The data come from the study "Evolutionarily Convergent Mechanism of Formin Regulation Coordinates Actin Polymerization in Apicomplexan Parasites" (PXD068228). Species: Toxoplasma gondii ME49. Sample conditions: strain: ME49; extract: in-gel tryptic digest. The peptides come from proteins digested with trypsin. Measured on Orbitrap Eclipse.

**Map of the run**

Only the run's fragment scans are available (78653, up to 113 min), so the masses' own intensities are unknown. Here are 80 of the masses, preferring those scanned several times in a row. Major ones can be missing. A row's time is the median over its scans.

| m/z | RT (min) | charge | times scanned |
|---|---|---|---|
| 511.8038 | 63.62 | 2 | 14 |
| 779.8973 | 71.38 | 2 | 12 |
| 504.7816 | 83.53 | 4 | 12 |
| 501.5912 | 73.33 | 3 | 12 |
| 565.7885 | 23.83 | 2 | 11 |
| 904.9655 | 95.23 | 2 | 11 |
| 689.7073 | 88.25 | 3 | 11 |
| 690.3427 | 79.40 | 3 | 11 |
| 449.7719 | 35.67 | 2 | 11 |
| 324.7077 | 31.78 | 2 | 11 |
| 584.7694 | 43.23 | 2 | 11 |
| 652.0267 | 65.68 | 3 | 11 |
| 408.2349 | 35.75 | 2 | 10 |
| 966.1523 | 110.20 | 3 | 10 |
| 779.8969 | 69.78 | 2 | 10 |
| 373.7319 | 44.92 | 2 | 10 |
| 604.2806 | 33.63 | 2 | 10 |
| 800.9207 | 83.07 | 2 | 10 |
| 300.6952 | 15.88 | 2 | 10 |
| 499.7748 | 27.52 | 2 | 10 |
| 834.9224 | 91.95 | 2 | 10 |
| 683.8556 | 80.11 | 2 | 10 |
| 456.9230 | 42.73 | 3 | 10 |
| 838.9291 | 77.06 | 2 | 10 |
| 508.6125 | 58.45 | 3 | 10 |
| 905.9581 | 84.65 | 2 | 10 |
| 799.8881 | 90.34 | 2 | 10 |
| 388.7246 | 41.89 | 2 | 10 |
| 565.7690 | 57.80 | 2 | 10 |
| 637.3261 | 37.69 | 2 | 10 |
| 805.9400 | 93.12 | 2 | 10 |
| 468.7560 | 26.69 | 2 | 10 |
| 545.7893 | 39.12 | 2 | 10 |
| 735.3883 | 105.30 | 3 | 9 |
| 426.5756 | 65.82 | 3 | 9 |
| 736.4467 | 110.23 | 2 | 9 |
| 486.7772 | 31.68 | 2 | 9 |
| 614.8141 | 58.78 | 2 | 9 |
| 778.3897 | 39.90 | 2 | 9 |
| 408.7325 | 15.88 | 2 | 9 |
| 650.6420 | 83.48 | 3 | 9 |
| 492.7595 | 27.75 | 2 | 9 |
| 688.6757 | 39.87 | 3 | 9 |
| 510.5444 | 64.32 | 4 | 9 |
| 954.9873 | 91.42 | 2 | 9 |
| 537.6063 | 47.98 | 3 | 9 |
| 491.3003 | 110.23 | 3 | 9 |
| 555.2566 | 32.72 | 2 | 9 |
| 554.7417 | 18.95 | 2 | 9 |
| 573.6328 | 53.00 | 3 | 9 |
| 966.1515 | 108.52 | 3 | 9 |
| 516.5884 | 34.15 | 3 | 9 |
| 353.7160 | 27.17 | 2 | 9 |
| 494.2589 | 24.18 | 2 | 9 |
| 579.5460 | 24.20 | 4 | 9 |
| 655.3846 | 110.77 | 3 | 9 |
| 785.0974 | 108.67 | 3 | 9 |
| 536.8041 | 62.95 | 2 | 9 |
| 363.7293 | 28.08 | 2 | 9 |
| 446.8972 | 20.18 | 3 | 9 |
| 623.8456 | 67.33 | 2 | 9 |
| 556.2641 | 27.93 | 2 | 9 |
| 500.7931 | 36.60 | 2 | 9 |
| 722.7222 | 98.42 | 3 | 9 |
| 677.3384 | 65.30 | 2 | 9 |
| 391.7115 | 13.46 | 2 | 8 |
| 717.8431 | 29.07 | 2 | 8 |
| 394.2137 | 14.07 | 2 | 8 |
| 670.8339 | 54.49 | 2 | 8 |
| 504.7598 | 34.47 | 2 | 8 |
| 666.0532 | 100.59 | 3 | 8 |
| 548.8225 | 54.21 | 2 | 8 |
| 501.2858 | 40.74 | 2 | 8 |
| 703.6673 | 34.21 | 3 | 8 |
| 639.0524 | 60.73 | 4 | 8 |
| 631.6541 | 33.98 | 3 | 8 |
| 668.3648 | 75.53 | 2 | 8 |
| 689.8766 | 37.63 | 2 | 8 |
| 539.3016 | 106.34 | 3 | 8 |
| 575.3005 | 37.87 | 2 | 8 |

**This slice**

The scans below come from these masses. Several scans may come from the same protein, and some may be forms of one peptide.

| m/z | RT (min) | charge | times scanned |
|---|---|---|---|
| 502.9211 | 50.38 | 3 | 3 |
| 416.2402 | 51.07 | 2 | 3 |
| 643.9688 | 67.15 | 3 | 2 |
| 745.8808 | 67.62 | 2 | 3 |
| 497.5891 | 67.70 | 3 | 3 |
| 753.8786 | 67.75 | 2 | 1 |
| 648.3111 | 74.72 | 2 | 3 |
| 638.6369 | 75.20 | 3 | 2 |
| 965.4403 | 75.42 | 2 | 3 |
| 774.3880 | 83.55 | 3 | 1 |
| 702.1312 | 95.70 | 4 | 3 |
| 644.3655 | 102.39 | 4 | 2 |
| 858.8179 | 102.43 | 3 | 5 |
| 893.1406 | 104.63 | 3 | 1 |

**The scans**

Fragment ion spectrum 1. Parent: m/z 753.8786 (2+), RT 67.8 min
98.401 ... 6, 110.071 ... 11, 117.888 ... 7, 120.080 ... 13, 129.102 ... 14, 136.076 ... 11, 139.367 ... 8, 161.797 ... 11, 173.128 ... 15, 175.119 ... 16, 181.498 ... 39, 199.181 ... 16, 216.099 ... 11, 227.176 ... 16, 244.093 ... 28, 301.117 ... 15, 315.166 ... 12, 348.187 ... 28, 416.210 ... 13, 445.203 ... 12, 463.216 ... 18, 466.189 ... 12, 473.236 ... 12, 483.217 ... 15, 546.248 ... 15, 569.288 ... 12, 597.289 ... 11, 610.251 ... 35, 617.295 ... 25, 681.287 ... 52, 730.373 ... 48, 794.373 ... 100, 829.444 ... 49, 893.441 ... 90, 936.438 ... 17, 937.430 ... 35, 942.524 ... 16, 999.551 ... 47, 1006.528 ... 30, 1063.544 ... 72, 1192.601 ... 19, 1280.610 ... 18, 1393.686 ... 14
Proposed peptide: LSNEGLVLAM[+15.9949]DGSGK
Estimated probability: 99%
Could also be: -
Source protein: Rhoptry kinase family protein ROP11 (Incomplete catalytic triad) (ROP11, S8G6C2)
Peak annotations:
m/z 129.102: y1-H2O
m/z 173.128: a2
m/z 216.099: internal NE-CO
m/z 244.093: internal NE
m/z 301.117: internal NEG
m/z 315.166: b3
m/z 348.187: y4
m/z 445.203: y5-H2O
m/z 463.216: y5
m/z 483.217: b5-H2O
m/z 597.289: b6-NH3
m/z 610.251: y6
m/z 681.287: y7
m/z 730.373: y8-CH4SO
m/z 794.373: y8
m/z 829.444: y9-CH4SO
m/z 893.441: y9
m/z 942.524: y10-CH4SO
m/z 999.551: y11-CH4SO
m/z 1006.528: y10
m/z 1063.544: y11
m/z 1192.601: y12
m/z 1393.686: y14

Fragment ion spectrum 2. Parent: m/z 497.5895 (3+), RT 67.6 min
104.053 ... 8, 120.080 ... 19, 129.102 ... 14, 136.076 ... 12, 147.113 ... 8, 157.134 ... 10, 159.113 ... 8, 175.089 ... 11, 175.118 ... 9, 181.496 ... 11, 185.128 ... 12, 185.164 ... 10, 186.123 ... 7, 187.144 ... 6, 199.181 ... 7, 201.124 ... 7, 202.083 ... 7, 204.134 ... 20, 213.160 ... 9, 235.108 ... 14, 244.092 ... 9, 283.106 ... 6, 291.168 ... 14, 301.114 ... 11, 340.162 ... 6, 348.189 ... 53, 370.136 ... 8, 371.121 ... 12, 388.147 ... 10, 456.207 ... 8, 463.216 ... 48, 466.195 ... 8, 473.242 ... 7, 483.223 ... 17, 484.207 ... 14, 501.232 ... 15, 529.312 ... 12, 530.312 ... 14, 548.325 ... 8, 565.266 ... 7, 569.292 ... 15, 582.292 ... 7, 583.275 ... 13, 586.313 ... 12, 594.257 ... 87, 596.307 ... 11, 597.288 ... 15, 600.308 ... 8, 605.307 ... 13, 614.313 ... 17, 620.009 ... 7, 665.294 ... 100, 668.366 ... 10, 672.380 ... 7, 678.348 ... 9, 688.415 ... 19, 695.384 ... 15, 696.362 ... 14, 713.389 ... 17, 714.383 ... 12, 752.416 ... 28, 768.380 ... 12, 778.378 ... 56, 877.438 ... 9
Relative to scan 1, this peptide measures about 16.00 Da lighter. Recurring here: scan 1's y4 and y5. Shifted by that mass: scan 1's y6 to 594.257, y7 to 665.294, y8 to 778.378.
Proposed peptide: LSNEGLVLAMDGSGK
Estimated probability: 99%
Could also be: -
Source protein: Rhoptry kinase family protein ROP11 (Incomplete catalytic triad) (ROP11, S8G6C2)
Peak annotations:
m/z 104.053: imm(M)
m/z 129.102: y1-H2O
m/z 147.113: y1
m/z 157.134: internal LA-CO
m/z 185.128: internal LA
m/z 185.164: internal LV-CO
m/z 186.123: y2-H2O
m/z 201.124: b2
m/z 202.083: internal SN
m/z 204.134: y2
m/z 213.160: internal LV
m/z 244.092: internal NE
m/z 283.106: internal NEG-H2O
m/z 291.168: y3
m/z 301.114: internal NEG
m/z 348.189: y4
m/z 388.147: internal SNEG
m/z 463.216: y5
m/z 483.223: b5-H2O
m/z 484.207: b5-NH3
m/z 501.232: b5
m/z 594.257: y6
m/z 596.307: b6-H2O
m/z 597.288: b6-NH3
m/z 614.313: b6
m/z 665.294: y7
m/z 696.362: b7-NH3
m/z 713.389: b7
m/z 778.378: y8

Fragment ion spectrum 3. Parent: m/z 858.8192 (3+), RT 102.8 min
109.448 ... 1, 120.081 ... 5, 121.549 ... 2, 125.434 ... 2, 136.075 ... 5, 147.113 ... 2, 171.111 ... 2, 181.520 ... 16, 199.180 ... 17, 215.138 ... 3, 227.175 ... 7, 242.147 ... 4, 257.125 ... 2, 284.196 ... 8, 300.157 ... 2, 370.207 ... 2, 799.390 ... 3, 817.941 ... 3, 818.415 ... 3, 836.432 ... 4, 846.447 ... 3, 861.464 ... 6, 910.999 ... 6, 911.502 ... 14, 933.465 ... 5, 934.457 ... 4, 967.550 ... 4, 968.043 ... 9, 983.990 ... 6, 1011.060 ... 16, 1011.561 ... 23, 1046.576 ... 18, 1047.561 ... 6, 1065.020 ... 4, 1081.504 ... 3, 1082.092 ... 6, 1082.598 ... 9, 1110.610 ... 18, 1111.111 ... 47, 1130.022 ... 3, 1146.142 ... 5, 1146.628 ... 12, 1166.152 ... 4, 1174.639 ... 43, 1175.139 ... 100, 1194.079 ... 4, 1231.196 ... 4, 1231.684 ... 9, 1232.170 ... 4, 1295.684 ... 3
Proposed peptide: ILGAGAASIVIQAVQETVPQEPARR
Estimated probability: 90%
Could also be: -
Source protein: Rhoptry kinase family protein ROP11 (Incomplete catalytic triad) (ROP11, S8G6C2)
Peak annotations:
m/z 199.180: a2
m/z 227.175: b2
m/z 242.147: internal LGA
m/z 257.125: internal GAGA
m/z 284.196: b3
m/z 836.432: y7-NH3
m/z 861.464: y15++
m/z 910.999: y16++
m/z 967.550: y17++
m/z 1011.060: y18++
m/z 1011.561: y18++ isotope
m/z 1046.576: y19++
m/z 1082.092: y20++
m/z 1082.598: y20++ isotope
m/z 1110.610: y21++
m/z 1111.111: y21++ isotope
m/z 1146.142: y22++
m/z 1174.639: y23++
m/z 1175.139: y23++ isotope
m/z 1231.196: y24++

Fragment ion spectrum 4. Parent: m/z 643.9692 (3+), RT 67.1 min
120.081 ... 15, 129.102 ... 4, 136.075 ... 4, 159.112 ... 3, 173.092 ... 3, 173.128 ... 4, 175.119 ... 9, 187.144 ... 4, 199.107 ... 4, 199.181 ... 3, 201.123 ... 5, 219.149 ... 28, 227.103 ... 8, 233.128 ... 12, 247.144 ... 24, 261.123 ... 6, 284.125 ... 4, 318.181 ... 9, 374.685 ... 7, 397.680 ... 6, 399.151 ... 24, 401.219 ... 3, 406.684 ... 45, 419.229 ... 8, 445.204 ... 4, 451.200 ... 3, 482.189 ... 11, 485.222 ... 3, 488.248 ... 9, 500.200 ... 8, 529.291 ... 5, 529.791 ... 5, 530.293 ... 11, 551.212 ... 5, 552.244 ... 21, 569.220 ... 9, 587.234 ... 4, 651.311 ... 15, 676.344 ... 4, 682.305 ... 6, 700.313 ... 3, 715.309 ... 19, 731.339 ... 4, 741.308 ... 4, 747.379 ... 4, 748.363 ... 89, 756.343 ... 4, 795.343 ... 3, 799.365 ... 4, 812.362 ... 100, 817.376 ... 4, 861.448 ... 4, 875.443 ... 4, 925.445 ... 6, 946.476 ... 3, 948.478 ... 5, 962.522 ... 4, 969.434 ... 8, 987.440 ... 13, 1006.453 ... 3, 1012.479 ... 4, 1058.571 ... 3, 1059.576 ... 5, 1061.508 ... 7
Proposed peptide: VFATPEGDTSLPYTM[+15.9949]ER
Estimated probability: 99%
Could also be: -
Source protein: Rhoptry kinase family protein ROP11 (Incomplete catalytic triad) (ROP11, S8G6C2)
Peak annotations:
m/z 120.081: imm(F)
m/z 136.075: imm(Y)
m/z 173.092: internal AT
m/z 173.128: internal SL-CO
m/z 175.119: y1
m/z 199.107: internal TP
m/z 201.123: internal SL
m/z 219.149: a2
m/z 227.103: internal PE
m/z 233.128: internal PY-CO
m/z 247.144: b2
m/z 261.123: internal PY
m/z 284.125: internal PEG
m/z 318.181: b3
m/z 374.685: y6-CH4SO++
m/z 397.680: y6-H2O++
m/z 399.151: internal PEGD
m/z 401.219: b4-H2O
m/z 406.684: y6++
m/z 419.229: b4
m/z 451.200: y3
m/z 488.248: y4-CH4SO
m/z 500.200: internal PEGDT
m/z 552.244: y4
m/z 587.234: internal PEGDTS
m/z 651.311: y5-CH4SO
m/z 715.309: y5
m/z 748.363: y6-CH4SO
m/z 756.343: y13++
m/z 795.343: y6-NH3
m/z 799.365: b8-H2O
m/z 812.362: y6
m/z 817.376: b8
m/z 861.448: y7-CH4SO
m/z 925.445: y7
m/z 948.478: y8-CH4SO
m/z 987.440: b10-H2O
m/z 1012.479: y8

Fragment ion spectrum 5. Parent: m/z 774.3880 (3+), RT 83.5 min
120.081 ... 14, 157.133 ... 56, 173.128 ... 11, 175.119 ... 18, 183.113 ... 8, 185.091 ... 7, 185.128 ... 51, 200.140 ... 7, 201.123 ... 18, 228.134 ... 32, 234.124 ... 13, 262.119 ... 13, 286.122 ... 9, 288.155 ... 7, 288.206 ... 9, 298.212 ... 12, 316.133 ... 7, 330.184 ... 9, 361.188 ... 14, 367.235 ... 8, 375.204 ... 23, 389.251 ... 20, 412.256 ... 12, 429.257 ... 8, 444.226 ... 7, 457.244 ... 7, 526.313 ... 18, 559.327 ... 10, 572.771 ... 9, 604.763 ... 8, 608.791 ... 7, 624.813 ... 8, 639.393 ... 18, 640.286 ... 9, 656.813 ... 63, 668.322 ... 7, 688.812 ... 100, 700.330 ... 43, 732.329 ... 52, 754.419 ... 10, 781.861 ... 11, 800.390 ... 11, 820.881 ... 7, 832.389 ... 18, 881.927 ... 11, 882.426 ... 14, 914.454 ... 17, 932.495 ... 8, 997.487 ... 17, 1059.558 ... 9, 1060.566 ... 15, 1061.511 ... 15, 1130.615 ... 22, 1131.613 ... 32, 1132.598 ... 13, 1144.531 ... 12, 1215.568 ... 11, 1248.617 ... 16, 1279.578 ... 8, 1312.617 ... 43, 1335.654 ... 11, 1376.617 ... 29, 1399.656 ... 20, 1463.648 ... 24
Proposed peptide: AILNFVTVSPAM[+15.9949]M[+15.9949]C[+57.0215]DLHTLR
Estimated probability: 99%
Could also be: -
Source protein: Rhoptry kinase family protein ROP11 (Incomplete catalytic triad) (ROP11, S8G6C2)
Peak annotations:
m/z 120.081: imm(F)
m/z 157.133: a2
m/z 173.128: internal VT-CO
m/z 175.119: y1
m/z 183.113: internal VT-H2O
m/z 185.091: internal SP
m/z 185.128: b2
m/z 200.140: internal LN-CO
m/z 201.123: internal VT
m/z 228.134: internal LN
m/z 234.124: internal NF-CO
m/z 262.119: internal NF
m/z 288.155: internal TVS
m/z 288.206: y2
m/z 298.212: b3
m/z 316.133: internal PAM[+15.9949]
m/z 361.188: internal NFV
m/z 375.204: internal LNF
m/z 389.251: y3
m/z 412.256: b4
m/z 526.313: y4
m/z 559.327: b5
m/z 572.771: y9-CH4SO++
m/z 604.763: y9++
m/z 639.393: y5
m/z 640.286: y10++
m/z 656.813: y11-CH4SO++
m/z 688.812: y11++
m/z 700.330: y12-CH4SO++
m/z 732.329: y12++
m/z 754.419: y6
m/z 781.861: y13++
m/z 800.390: y14-CH4SO++
m/z 832.389: y14++
m/z 881.927: y15++
m/z 882.426: y15++ isotope
m/z 914.454: y7
m/z 997.487: y8-CH4SO
m/z 1144.531: y9-CH4SO
m/z 1215.568: y10-CH4SO
m/z 1279.578: y10
m/z 1312.617: y11-CH4SO
m/z 1376.617: y11
m/z 1399.656: y12-CH4SO
m/z 1463.648: y12

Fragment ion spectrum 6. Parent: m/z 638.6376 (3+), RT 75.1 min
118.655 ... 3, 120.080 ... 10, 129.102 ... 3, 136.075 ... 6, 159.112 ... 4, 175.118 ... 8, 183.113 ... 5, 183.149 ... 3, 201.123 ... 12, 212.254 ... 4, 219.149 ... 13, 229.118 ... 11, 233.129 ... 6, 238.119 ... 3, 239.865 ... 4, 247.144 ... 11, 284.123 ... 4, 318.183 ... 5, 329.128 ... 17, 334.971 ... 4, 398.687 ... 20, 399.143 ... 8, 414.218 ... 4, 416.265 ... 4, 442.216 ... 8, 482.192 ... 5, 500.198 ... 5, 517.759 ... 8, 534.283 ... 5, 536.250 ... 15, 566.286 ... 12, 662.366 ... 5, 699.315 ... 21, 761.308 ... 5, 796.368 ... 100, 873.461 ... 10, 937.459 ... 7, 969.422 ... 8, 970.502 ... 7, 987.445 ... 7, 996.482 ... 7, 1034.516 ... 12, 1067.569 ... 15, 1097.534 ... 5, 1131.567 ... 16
Relative to scan 4, the neutral mass is about 15.99 Da lighter. The peaks in common include that scan's b2, b3 and y1. Moved by the same mass, divided by the ion's charge: scan 4's y4 to 536.250, y5 to 699.315, y6 to 796.368, y6++ to 398.687, y8 to 996.482.
Proposed peptide: VFATPEGDTSLPYTMER
Estimated probability: 99%
Could also be: -
Source protein: Rhoptry kinase family protein ROP11 (Incomplete catalytic triad) (ROP11, S8G6C2)
Peak annotations:
m/z 120.080: imm(F)
m/z 136.075: imm(Y)
m/z 175.118: y1
m/z 183.113: internal SL-H2O
m/z 201.123: internal SL
m/z 219.149: a2
m/z 247.144: b2
m/z 284.123: internal PEG
m/z 318.183: b3
m/z 398.687: y6++
m/z 500.198: internal PEGDT
m/z 536.250: y4
m/z 699.315: y5
m/z 796.368: y6
m/z 987.445: b10-H2O
m/z 996.482: y8
m/z 1097.534: y9

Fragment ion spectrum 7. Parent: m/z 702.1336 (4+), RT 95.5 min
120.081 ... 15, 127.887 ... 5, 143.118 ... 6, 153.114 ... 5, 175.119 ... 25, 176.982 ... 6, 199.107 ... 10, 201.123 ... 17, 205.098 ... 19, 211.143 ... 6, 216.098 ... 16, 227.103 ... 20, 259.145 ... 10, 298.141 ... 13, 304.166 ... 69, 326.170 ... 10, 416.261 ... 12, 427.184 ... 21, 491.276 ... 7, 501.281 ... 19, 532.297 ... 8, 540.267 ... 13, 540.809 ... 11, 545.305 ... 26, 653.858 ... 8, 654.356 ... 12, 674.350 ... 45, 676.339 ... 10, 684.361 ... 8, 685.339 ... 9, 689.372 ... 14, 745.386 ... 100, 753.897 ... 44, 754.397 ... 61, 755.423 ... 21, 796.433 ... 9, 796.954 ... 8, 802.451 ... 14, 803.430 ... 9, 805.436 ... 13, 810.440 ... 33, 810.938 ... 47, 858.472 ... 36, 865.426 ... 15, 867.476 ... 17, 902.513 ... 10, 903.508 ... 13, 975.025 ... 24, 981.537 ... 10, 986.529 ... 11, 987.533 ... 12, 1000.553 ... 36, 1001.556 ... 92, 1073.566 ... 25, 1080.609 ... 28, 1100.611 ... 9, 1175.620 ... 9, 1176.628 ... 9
Proposed peptide: KKQQELPEVPEAELLSQLAEEQLR
Estimated probability: 99%
Could also be: -
Source protein: Rhoptry kinase family protein ROP11 (Incomplete catalytic triad) (ROP11, S8G6C2)
Peak annotations:
m/z 175.119: y1
m/z 199.107: internal PE-CO
m/z 201.123: internal LS
m/z 211.143: internal LP
m/z 216.098: internal SQ
m/z 227.103: internal PE
m/z 298.141: internal PEA
m/z 326.170: internal PEV
m/z 416.261: y3
m/z 427.184: internal PEAE
m/z 491.276: b8++
m/z 532.297: b9-NH3++
m/z 540.267: internal PEAEL
m/z 540.809: b9++
m/z 545.305: y4
m/z 653.858: b11++
m/z 654.356: b11++ isotope
m/z 674.350: y5
m/z 689.372: b12++
m/z 745.386: y6
m/z 753.897: b13++
m/z 754.397: b20+++
m/z 810.440: b14++
m/z 810.938: b14++ isotope
m/z 858.472: y7
m/z 981.537: b8
m/z 986.529: y8
m/z 987.533: y8 isotope
m/z 1073.566: y9
m/z 1080.609: b9

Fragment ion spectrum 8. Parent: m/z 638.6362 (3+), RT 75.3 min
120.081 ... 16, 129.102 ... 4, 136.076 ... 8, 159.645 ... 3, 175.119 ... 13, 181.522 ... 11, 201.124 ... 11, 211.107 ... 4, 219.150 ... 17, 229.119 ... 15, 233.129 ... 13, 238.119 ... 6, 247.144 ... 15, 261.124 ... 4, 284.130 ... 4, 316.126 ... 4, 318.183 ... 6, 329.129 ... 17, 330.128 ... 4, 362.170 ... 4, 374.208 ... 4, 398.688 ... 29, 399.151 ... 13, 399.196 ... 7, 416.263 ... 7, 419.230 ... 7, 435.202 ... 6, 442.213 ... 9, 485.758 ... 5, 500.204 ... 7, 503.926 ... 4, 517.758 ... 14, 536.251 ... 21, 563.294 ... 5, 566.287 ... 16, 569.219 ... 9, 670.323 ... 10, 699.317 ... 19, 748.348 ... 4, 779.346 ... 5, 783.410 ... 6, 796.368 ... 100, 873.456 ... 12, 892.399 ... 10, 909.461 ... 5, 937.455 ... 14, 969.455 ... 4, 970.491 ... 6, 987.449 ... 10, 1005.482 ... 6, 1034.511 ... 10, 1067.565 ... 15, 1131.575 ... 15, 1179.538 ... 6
Same precursor as scan 6 and at about the same time. Recurring here: that scan's b2, b3, y1, y4, y5, y6 and y6++.
Proposed peptide: VFATPEGDTSLPYTMER
Estimated probability: 99%
Could also be: -
Source protein: Rhoptry kinase family protein ROP11 (Incomplete catalytic triad) (ROP11, S8G6C2)
Peak annotations:
m/z 120.081: imm(F)
m/z 136.076: imm(Y)
m/z 175.119: y1
m/z 201.124: internal SL
m/z 219.150: a2
m/z 233.129: internal PY-CO
m/z 247.144: b2
m/z 261.124: internal PY
m/z 318.183: b3
m/z 362.170: internal PYT
m/z 374.208: internal LPY
m/z 398.688: y6++
m/z 399.151: internal PEGD
m/z 419.230: b4
m/z 435.202: y3
m/z 500.204: internal PEGDT
m/z 536.251: y4
m/z 699.317: y5
m/z 748.348: y13++
m/z 779.346: y6-NH3
m/z 796.368: y6
m/z 909.461: y7
m/z 987.449: b10-H2O

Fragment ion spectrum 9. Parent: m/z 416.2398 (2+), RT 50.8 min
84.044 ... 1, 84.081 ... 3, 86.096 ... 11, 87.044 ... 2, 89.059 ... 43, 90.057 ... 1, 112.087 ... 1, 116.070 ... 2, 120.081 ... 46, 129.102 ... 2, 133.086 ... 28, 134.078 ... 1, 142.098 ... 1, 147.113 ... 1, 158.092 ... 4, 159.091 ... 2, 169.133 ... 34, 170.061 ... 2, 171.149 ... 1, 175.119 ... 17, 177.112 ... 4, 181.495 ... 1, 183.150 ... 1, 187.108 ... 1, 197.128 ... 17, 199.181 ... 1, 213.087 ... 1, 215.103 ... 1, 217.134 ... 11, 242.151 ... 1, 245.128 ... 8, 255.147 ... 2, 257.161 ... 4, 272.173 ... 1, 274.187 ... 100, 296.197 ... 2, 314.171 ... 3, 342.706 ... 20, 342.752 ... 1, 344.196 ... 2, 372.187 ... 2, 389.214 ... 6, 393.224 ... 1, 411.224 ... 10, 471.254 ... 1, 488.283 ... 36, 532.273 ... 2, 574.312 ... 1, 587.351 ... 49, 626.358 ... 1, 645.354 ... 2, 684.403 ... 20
Proposed peptide: FPVVDVR
Estimated probability: 99%
Could also be: -
Source protein: Rhoptry kinase family protein ROP11 (Incomplete catalytic triad) (ROP11, S8G6C2)
Peak annotations:
m/z 112.087: imm(R-NH3)
m/z 120.081: imm(F)
m/z 158.092: y1-NH3
m/z 169.133: internal PV-CO
m/z 175.119: y1
m/z 187.108: internal VD-CO
m/z 197.128: internal PV
m/z 215.103: internal VD
m/z 217.134: a2
m/z 245.128: b2
m/z 257.161: y2-NH3
m/z 274.187: y2
m/z 296.197: internal PVV
m/z 314.171: internal VVD
m/z 342.706: y6++
m/z 344.196: b3
m/z 372.187: y3-NH3
m/z 389.214: y3
m/z 411.224: internal PVVD
m/z 471.254: y4-NH3
m/z 488.283: y4
m/z 587.351: y5
m/z 684.403: y6

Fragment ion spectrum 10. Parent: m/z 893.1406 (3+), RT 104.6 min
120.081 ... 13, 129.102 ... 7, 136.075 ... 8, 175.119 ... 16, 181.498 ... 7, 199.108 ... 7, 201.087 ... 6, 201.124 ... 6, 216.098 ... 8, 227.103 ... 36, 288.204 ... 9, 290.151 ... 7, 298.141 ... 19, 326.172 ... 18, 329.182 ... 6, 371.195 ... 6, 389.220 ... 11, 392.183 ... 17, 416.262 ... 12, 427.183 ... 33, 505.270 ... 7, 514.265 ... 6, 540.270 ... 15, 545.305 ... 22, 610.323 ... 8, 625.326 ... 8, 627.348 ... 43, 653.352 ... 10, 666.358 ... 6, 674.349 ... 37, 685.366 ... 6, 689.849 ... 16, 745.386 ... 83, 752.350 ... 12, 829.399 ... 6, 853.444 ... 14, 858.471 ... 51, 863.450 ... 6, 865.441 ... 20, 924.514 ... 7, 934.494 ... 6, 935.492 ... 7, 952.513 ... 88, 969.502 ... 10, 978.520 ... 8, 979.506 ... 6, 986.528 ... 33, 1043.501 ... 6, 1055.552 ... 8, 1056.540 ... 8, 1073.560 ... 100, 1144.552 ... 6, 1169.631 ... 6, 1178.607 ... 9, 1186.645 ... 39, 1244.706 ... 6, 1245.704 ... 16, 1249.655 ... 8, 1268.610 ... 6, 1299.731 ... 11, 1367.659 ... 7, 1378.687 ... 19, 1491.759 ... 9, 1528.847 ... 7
Against scan 7, this peptide measures about 128.11 Da lighter. Recurring here: scan 7's y1, y3, y4, y5, y6, y7, y8 and y9. Moved by the same mass, divided by the ion's charge: that scan's b8 to 853.444 (b7 here), b9 to 952.513 (b8 here), b12++ to 625.326 (b11++ here), b13++ to 689.849 (b12++ here).
Proposed peptide: KQQELPEVPEAELLSQLAEEQLR
Estimated probability: 99%
Could also be: -
Source protein: Rhoptry kinase family protein ROP11 (Incomplete catalytic triad) (ROP11, S8G6C2)
Peak annotations:
m/z 120.081: b2-H2O++
m/z 175.119: y1
m/z 199.108: internal PE-CO
m/z 201.087: internal EA
m/z 201.124: internal LS
m/z 216.098: internal SQ
m/z 227.103: internal PE
m/z 288.204: y2
m/z 298.141: internal PEA
m/z 326.172: internal PEV
m/z 329.182: internal LSQ
m/z 371.195: internal QEL
m/z 416.262: y3
m/z 427.183: internal PEAE
m/z 514.265: b4
m/z 540.270: internal PEAEL
m/z 545.305: y4
m/z 610.323: b5-NH3
m/z 625.326: b11++
m/z 627.348: b5
m/z 653.352: internal PEAELL
m/z 674.349: y5
m/z 689.849: b12++
m/z 745.386: y6
m/z 853.444: b7
m/z 858.471: y7
m/z 863.450: y15++
m/z 924.514: a8
m/z 934.494: b8-H2O
m/z 935.492: b8-NH3
m/z 952.513: b8
m/z 969.502: y8-NH3
m/z 986.528: y8
m/z 1055.552: y9-H2O
m/z 1056.540: y9-NH3
m/z 1073.560: y9
m/z 1178.607: b10
m/z 1186.645: y10
m/z 1249.655: b11
m/z 1299.731: y11
m/z 1378.687: b12
m/z 1491.759: b13

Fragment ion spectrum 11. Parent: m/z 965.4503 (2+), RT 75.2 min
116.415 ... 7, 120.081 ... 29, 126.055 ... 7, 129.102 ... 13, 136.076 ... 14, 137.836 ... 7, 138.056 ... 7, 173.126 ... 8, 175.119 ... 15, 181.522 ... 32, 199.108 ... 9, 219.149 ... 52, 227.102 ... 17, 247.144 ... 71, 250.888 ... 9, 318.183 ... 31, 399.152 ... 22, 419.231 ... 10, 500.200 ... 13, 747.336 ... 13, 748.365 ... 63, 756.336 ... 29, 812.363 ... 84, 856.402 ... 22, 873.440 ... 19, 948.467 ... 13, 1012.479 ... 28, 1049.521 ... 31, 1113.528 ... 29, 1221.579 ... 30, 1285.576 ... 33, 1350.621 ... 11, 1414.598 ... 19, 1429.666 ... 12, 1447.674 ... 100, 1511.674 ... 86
The same neutral mass as scan 4, in a different charge state, but 8 min later. The peaks in common include that scan's b2, b3, b4, y1, y6, y8 and y13++.
Proposed peptide: VFATPEGDTSLPYTM[+15.9949]ER
Estimated probability: 99%
Could also be: -
Source protein: Rhoptry kinase family protein ROP11 (Incomplete catalytic triad) (ROP11, S8G6C2)
Peak annotations:
m/z 120.081: imm(F)
m/z 136.076: imm(Y)
m/z 175.119: y1
m/z 199.108: internal TP
m/z 219.149: a2
m/z 227.102: internal PE
m/z 247.144: b2
m/z 318.183: b3
m/z 399.152: internal PEGD
m/z 419.231: b4
m/z 500.200: internal PEGDT
m/z 747.336: y13-H2O++
m/z 748.365: y6-CH4SO
m/z 756.336: y13++
m/z 812.363: y6
m/z 1012.479: y8
m/z 1113.528: y9
m/z 1221.579: y11-CH4SO
m/z 1285.576: y11
m/z 1350.621: y12-CH4SO
m/z 1414.598: y12
m/z 1447.674: y13-CH4SO
m/z 1511.674: y13

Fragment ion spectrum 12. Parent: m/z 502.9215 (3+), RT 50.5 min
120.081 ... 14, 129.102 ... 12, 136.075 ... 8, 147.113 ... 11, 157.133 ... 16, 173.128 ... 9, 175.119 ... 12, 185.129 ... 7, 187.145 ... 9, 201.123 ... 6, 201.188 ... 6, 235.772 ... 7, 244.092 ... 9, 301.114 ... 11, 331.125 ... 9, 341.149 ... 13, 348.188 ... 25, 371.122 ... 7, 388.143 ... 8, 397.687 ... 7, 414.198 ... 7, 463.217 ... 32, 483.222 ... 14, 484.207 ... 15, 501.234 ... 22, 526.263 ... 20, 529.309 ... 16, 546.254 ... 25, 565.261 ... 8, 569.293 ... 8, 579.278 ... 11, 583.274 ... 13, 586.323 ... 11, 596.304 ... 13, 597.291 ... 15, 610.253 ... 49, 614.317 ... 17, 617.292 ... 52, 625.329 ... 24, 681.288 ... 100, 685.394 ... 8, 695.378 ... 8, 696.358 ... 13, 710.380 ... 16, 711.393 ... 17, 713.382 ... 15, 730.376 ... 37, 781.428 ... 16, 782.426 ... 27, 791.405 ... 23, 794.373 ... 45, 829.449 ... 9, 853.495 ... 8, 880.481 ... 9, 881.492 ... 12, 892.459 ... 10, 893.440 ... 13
Same neutral mass as scan 1, in a different charge state, but 17 min earlier. Recurring here: scan 1's y4, y5, y6, y7, y8 and y9.
Proposed peptide: LSNEGLVLAM[+15.9949]DGSGK
Estimated probability: 99%
Could also be: -
Source protein: Rhoptry kinase family protein ROP11 (Incomplete catalytic triad) (ROP11, S8G6C2)
Peak annotations:
m/z 129.102: y1-H2O
m/z 147.113: y1
m/z 157.133: internal LA-CO
m/z 173.128: a2
m/z 185.129: internal LA
m/z 201.123: b2
m/z 244.092: internal NE
m/z 301.114: internal NEG
m/z 331.125: internal SNE
m/z 341.149: y7++
m/z 348.188: y4
m/z 397.687: y8++
m/z 414.198: internal NEGL
m/z 463.217: y5
m/z 483.222: b5-H2O
m/z 484.207: b5-NH3
m/z 501.234: b5
m/z 546.254: y6-CH4SO
m/z 586.323: a6
m/z 596.304: b6-H2O
m/z 597.291: b6-NH3
m/z 610.253: y6
m/z 614.317: b6
m/z 617.292: y7-CH4SO
m/z 681.288: y7
m/z 685.394: a7
m/z 695.378: b7-H2O
m/z 696.358: b7-NH3
m/z 713.382: b7
m/z 730.376: y8-CH4SO
m/z 794.373: y8
m/z 880.481: b9-NH3
m/z 893.440: y9

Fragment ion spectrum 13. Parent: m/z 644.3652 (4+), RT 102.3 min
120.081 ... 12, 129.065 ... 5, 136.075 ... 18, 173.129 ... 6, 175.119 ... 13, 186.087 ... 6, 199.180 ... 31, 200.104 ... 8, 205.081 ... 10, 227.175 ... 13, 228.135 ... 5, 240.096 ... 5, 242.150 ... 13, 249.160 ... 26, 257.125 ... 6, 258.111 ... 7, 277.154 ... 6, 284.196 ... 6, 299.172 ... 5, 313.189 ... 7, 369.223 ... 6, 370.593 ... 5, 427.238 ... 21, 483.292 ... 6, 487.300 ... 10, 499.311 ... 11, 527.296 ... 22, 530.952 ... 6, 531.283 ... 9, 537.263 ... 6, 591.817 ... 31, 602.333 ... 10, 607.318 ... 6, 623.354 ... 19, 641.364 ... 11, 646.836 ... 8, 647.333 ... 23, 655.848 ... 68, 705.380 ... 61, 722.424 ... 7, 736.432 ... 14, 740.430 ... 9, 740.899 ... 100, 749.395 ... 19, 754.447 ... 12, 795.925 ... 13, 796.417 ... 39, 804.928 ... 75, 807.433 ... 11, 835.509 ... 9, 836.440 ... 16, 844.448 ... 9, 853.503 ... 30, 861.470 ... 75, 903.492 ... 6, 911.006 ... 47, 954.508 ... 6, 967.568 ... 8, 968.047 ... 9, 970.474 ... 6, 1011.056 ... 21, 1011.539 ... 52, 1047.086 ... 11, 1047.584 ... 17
The same neutral mass as scan 3, at another charge and at about the same time. Recurring here: scan 3's b2, b3, y15++, y16++ and y18++.
Proposed peptide: ILGAGAASIVIQAVQETVPQEPARR
Estimated probability: 99%
Could also be: -
Source protein: Rhoptry kinase family protein ROP11 (Incomplete catalytic triad) (ROP11, S8G6C2)
Peak annotations:
m/z 129.065: internal GA
m/z 175.119: y1
m/z 186.087: internal GAG
m/z 199.180: a2
m/z 200.104: internal QA
m/z 227.175: b2
m/z 228.135: internal VQ
m/z 240.096: internal QE-H2O
m/z 242.150: internal IQ
m/z 257.125: internal GAGA
m/z 258.111: internal QE
m/z 284.196: b3
m/z 299.172: internal QAV
m/z 313.189: internal IQA
m/z 427.238: y7++
m/z 483.292: b6
m/z 499.311: y4
m/z 527.296: y9++
m/z 591.817: y10++
m/z 623.354: b8-H2O
m/z 641.364: b8
m/z 646.836: y11-H2O++
m/z 647.333: y11-NH3++
m/z 655.848: y11++
m/z 705.380: y12++
m/z 736.432: b9-H2O
m/z 740.899: y13++
m/z 754.447: b9
m/z 795.925: y14-H2O++
m/z 796.417: y14-NH3++
m/z 804.928: y14++
m/z 835.509: b10-H2O
m/z 836.440: y7-NH3
m/z 861.470: y15++
m/z 911.006: y16++
m/z 1011.056: y18++

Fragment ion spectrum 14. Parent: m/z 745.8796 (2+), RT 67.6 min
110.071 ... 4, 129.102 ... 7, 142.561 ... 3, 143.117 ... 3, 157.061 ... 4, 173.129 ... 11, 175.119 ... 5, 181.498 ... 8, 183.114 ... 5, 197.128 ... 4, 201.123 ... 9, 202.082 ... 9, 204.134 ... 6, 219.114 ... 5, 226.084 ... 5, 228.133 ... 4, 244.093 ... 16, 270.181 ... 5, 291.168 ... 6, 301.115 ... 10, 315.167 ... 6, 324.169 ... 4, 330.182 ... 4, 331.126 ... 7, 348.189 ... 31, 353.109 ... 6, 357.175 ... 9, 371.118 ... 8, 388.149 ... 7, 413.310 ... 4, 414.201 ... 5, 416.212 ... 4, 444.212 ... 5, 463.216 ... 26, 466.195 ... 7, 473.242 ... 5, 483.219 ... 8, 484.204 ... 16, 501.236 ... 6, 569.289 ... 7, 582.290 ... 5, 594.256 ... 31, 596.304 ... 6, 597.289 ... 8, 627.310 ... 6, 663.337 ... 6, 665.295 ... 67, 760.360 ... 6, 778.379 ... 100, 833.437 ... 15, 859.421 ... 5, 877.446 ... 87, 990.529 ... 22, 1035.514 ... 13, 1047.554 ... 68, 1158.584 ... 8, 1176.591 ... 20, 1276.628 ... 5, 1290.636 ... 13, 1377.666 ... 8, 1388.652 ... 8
The same neutral mass as scan 2, in a different charge state and at about the same time. Recurring here: scan 2's b5, y2, y3, y4, y5, y6, y7 and y8.
Proposed peptide: LSNEGLVLAMDGSGK
Estimated probability: 99%
Could also be: -
Source protein: Rhoptry kinase family protein ROP11 (Incomplete catalytic triad) (ROP11, S8G6C2)
Peak annotations:
m/z 129.102: y1-H2O
m/z 173.129: a2
m/z 183.114: b2-H2O
m/z 201.123: b2
m/z 202.082: internal SN
m/z 204.134: y2
m/z 226.084: internal NE-H2O
m/z 244.093: internal NE
m/z 270.181: internal GLV
m/z 291.168: y3
m/z 301.115: internal NEG
m/z 315.167: b3
m/z 330.182: y4-H2O
m/z 331.126: internal SNE
m/z 348.189: y4
m/z 388.149: internal SNEG
m/z 414.201: internal NEGL
m/z 416.212: a4
m/z 444.212: b4
m/z 463.216: y5
m/z 483.219: b5-H2O
m/z 484.204: b5-NH3
m/z 501.236: b5
m/z 594.256: y6
m/z 596.304: b6-H2O
m/z 597.289: b6-NH3
m/z 665.295: y7
m/z 760.360: y8-H2O
m/z 778.379: y8
m/z 877.446: y9
m/z 990.529: y10
m/z 1047.554: y11
m/z 1158.584: y12-H2O
m/z 1176.591: y12
m/z 1290.636: y13
m/z 1377.666: y14

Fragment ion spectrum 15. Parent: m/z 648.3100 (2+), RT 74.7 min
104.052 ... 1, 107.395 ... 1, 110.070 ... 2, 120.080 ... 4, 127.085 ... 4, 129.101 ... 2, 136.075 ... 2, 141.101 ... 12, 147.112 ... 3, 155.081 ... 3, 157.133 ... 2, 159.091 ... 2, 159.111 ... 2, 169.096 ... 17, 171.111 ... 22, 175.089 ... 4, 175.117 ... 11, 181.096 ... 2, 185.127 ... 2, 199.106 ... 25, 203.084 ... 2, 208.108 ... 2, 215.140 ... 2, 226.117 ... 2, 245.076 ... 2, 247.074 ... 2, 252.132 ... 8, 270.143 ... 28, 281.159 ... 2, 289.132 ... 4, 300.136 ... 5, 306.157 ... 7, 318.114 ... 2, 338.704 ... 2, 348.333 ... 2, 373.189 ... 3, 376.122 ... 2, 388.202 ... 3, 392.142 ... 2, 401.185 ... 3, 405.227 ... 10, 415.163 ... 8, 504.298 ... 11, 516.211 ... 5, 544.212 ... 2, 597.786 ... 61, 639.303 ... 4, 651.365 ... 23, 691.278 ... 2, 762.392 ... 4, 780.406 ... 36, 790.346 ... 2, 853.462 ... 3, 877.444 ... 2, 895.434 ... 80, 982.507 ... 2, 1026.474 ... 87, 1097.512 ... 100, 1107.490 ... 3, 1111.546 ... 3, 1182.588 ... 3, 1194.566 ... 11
Proposed peptide: TPAMDEFVVMR
Estimated probability: 99%
Could also be: -
Source protein: Rhoptry kinase family protein ROP11 (Incomplete catalytic triad) (ROP11, S8G6C2)
Peak annotations:
m/z 104.052: imm(M)
m/z 120.080: imm(F)
m/z 141.101: internal PA-CO
m/z 169.096: internal PA
m/z 171.111: a2
m/z 175.089: internal AM-CO
m/z 175.117: y1
m/z 181.096: b2-H2O
m/z 199.106: b2
m/z 203.084: internal AM
m/z 245.076: internal DE
m/z 247.074: internal MD
m/z 252.132: b3-H2O
m/z 270.143: b3
m/z 289.132: y2-NH3
m/z 300.136: internal PAM
m/z 306.157: y2
m/z 318.114: internal AMD
m/z 373.189: a4
m/z 388.202: y3-NH3
m/z 392.142: internal DEF
m/z 401.185: b4
m/z 405.227: y3
m/z 415.163: internal PAMD
m/z 504.298: y4
m/z 516.211: b5
m/z 597.786: y10++
m/z 639.303: prec-H2O++
m/z 651.365: y5
m/z 691.278: internal PAMDEF
m/z 762.392: y6-H2O
m/z 780.406: y6
m/z 895.434: y7
m/z 1026.474: y8
m/z 1097.512: y9
m/z 1194.566: y10

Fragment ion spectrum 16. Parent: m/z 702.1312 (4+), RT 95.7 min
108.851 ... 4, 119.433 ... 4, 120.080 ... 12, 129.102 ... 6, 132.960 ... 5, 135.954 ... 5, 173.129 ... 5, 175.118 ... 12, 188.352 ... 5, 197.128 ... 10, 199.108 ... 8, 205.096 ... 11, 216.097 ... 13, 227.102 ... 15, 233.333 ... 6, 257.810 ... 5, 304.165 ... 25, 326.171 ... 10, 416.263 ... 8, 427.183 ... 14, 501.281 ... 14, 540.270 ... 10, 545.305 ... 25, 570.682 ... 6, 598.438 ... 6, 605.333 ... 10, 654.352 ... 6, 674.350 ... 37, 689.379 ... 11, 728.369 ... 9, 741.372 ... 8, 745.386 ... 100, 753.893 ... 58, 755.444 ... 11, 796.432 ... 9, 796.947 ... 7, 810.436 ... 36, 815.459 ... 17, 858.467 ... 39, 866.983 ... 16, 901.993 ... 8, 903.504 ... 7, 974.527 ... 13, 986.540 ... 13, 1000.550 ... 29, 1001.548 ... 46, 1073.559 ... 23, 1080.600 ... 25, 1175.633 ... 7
The same precursor as scan 7 and at about the same time. The peaks in common include that scan's y1, y3, y4, y5, y6, y7, y8 and y9.
Proposed peptide: KKQQELPEVPEAELLSQLAEEQLR
Estimated probability: 99%
Could also be: -
Source protein: Rhoptry kinase family protein ROP11 (Incomplete catalytic triad) (ROP11, S8G6C2)
Peak annotations:
m/z 129.102: b2++
m/z 175.118: y1
m/z 197.128: internal VP
m/z 199.108: internal PE-CO
m/z 216.097: internal SQ
m/z 227.102: internal PE
m/z 326.171: internal PEV
m/z 416.263: y3
m/z 427.183: internal PEAE
m/z 540.270: internal PEAEL
m/z 545.305: y4
m/z 674.350: y5
m/z 689.379: b12++
m/z 728.369: y6-NH3
m/z 745.386: y6
m/z 753.893: b13++
m/z 755.444: b6
m/z 810.436: b14++
m/z 858.467: y7
m/z 866.983: b15++
m/z 901.993: b16-NH3++
m/z 974.527: b17++
m/z 986.540: y8
m/z 1073.559: y9
m/z 1080.600: b9

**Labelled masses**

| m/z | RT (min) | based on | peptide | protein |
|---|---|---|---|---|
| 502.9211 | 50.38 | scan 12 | LSNEGLVLAM[+15.9949]DGSGK | ROP11 |
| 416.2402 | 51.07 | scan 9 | FPVVDVR | ROP11 |
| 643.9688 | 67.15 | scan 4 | VFATPEGDTSLPYTM[+15.9949]ER | ROP11 |
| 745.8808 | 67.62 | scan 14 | LSNEGLVLAMDGSGK | ROP11 |
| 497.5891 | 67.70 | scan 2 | LSNEGLVLAMDGSGK | ROP11 |
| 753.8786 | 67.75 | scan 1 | LSNEGLVLAM[+15.9949]DGSGK | ROP11 |
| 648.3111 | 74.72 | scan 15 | TPAMDEFVVMR | ROP11 |
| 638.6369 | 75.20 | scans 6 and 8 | VFATPEGDTSLPYTMER | ROP11 |
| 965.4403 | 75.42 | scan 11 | VFATPEGDTSLPYTM[+15.9949]ER | ROP11 |
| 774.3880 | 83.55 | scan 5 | AILNFVTVSPAM[+15.9949]M[+15.9949]C[+57.0215]DLHTLR | ROP11 |
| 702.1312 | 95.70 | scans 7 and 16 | KKQQELPEVPEAELLSQLAEEQLR | ROP11 |
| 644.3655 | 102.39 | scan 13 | ILGAGAASIVIQAVQETVPQEPARR | ROP11 |
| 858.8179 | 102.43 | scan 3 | ILGAGAASIVIQAVQETVPQEPARR | ROP11 |
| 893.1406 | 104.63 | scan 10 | KQQELPEVPEAELLSQLAEEQLR | ROP11 |

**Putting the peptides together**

- Scans 1, 2, 3, 4, 5, 6, 7, 8, 9, 10, 11, 12, 13, 14, 15 and 16: 8 peptides of Rhoptry kinase family protein ROP11 (Incomplete catalytic triad) (ROP11, S8G6C2). These scans cover residues 168-209, 234-264, 298-332 and 337-347 of its 525 residues.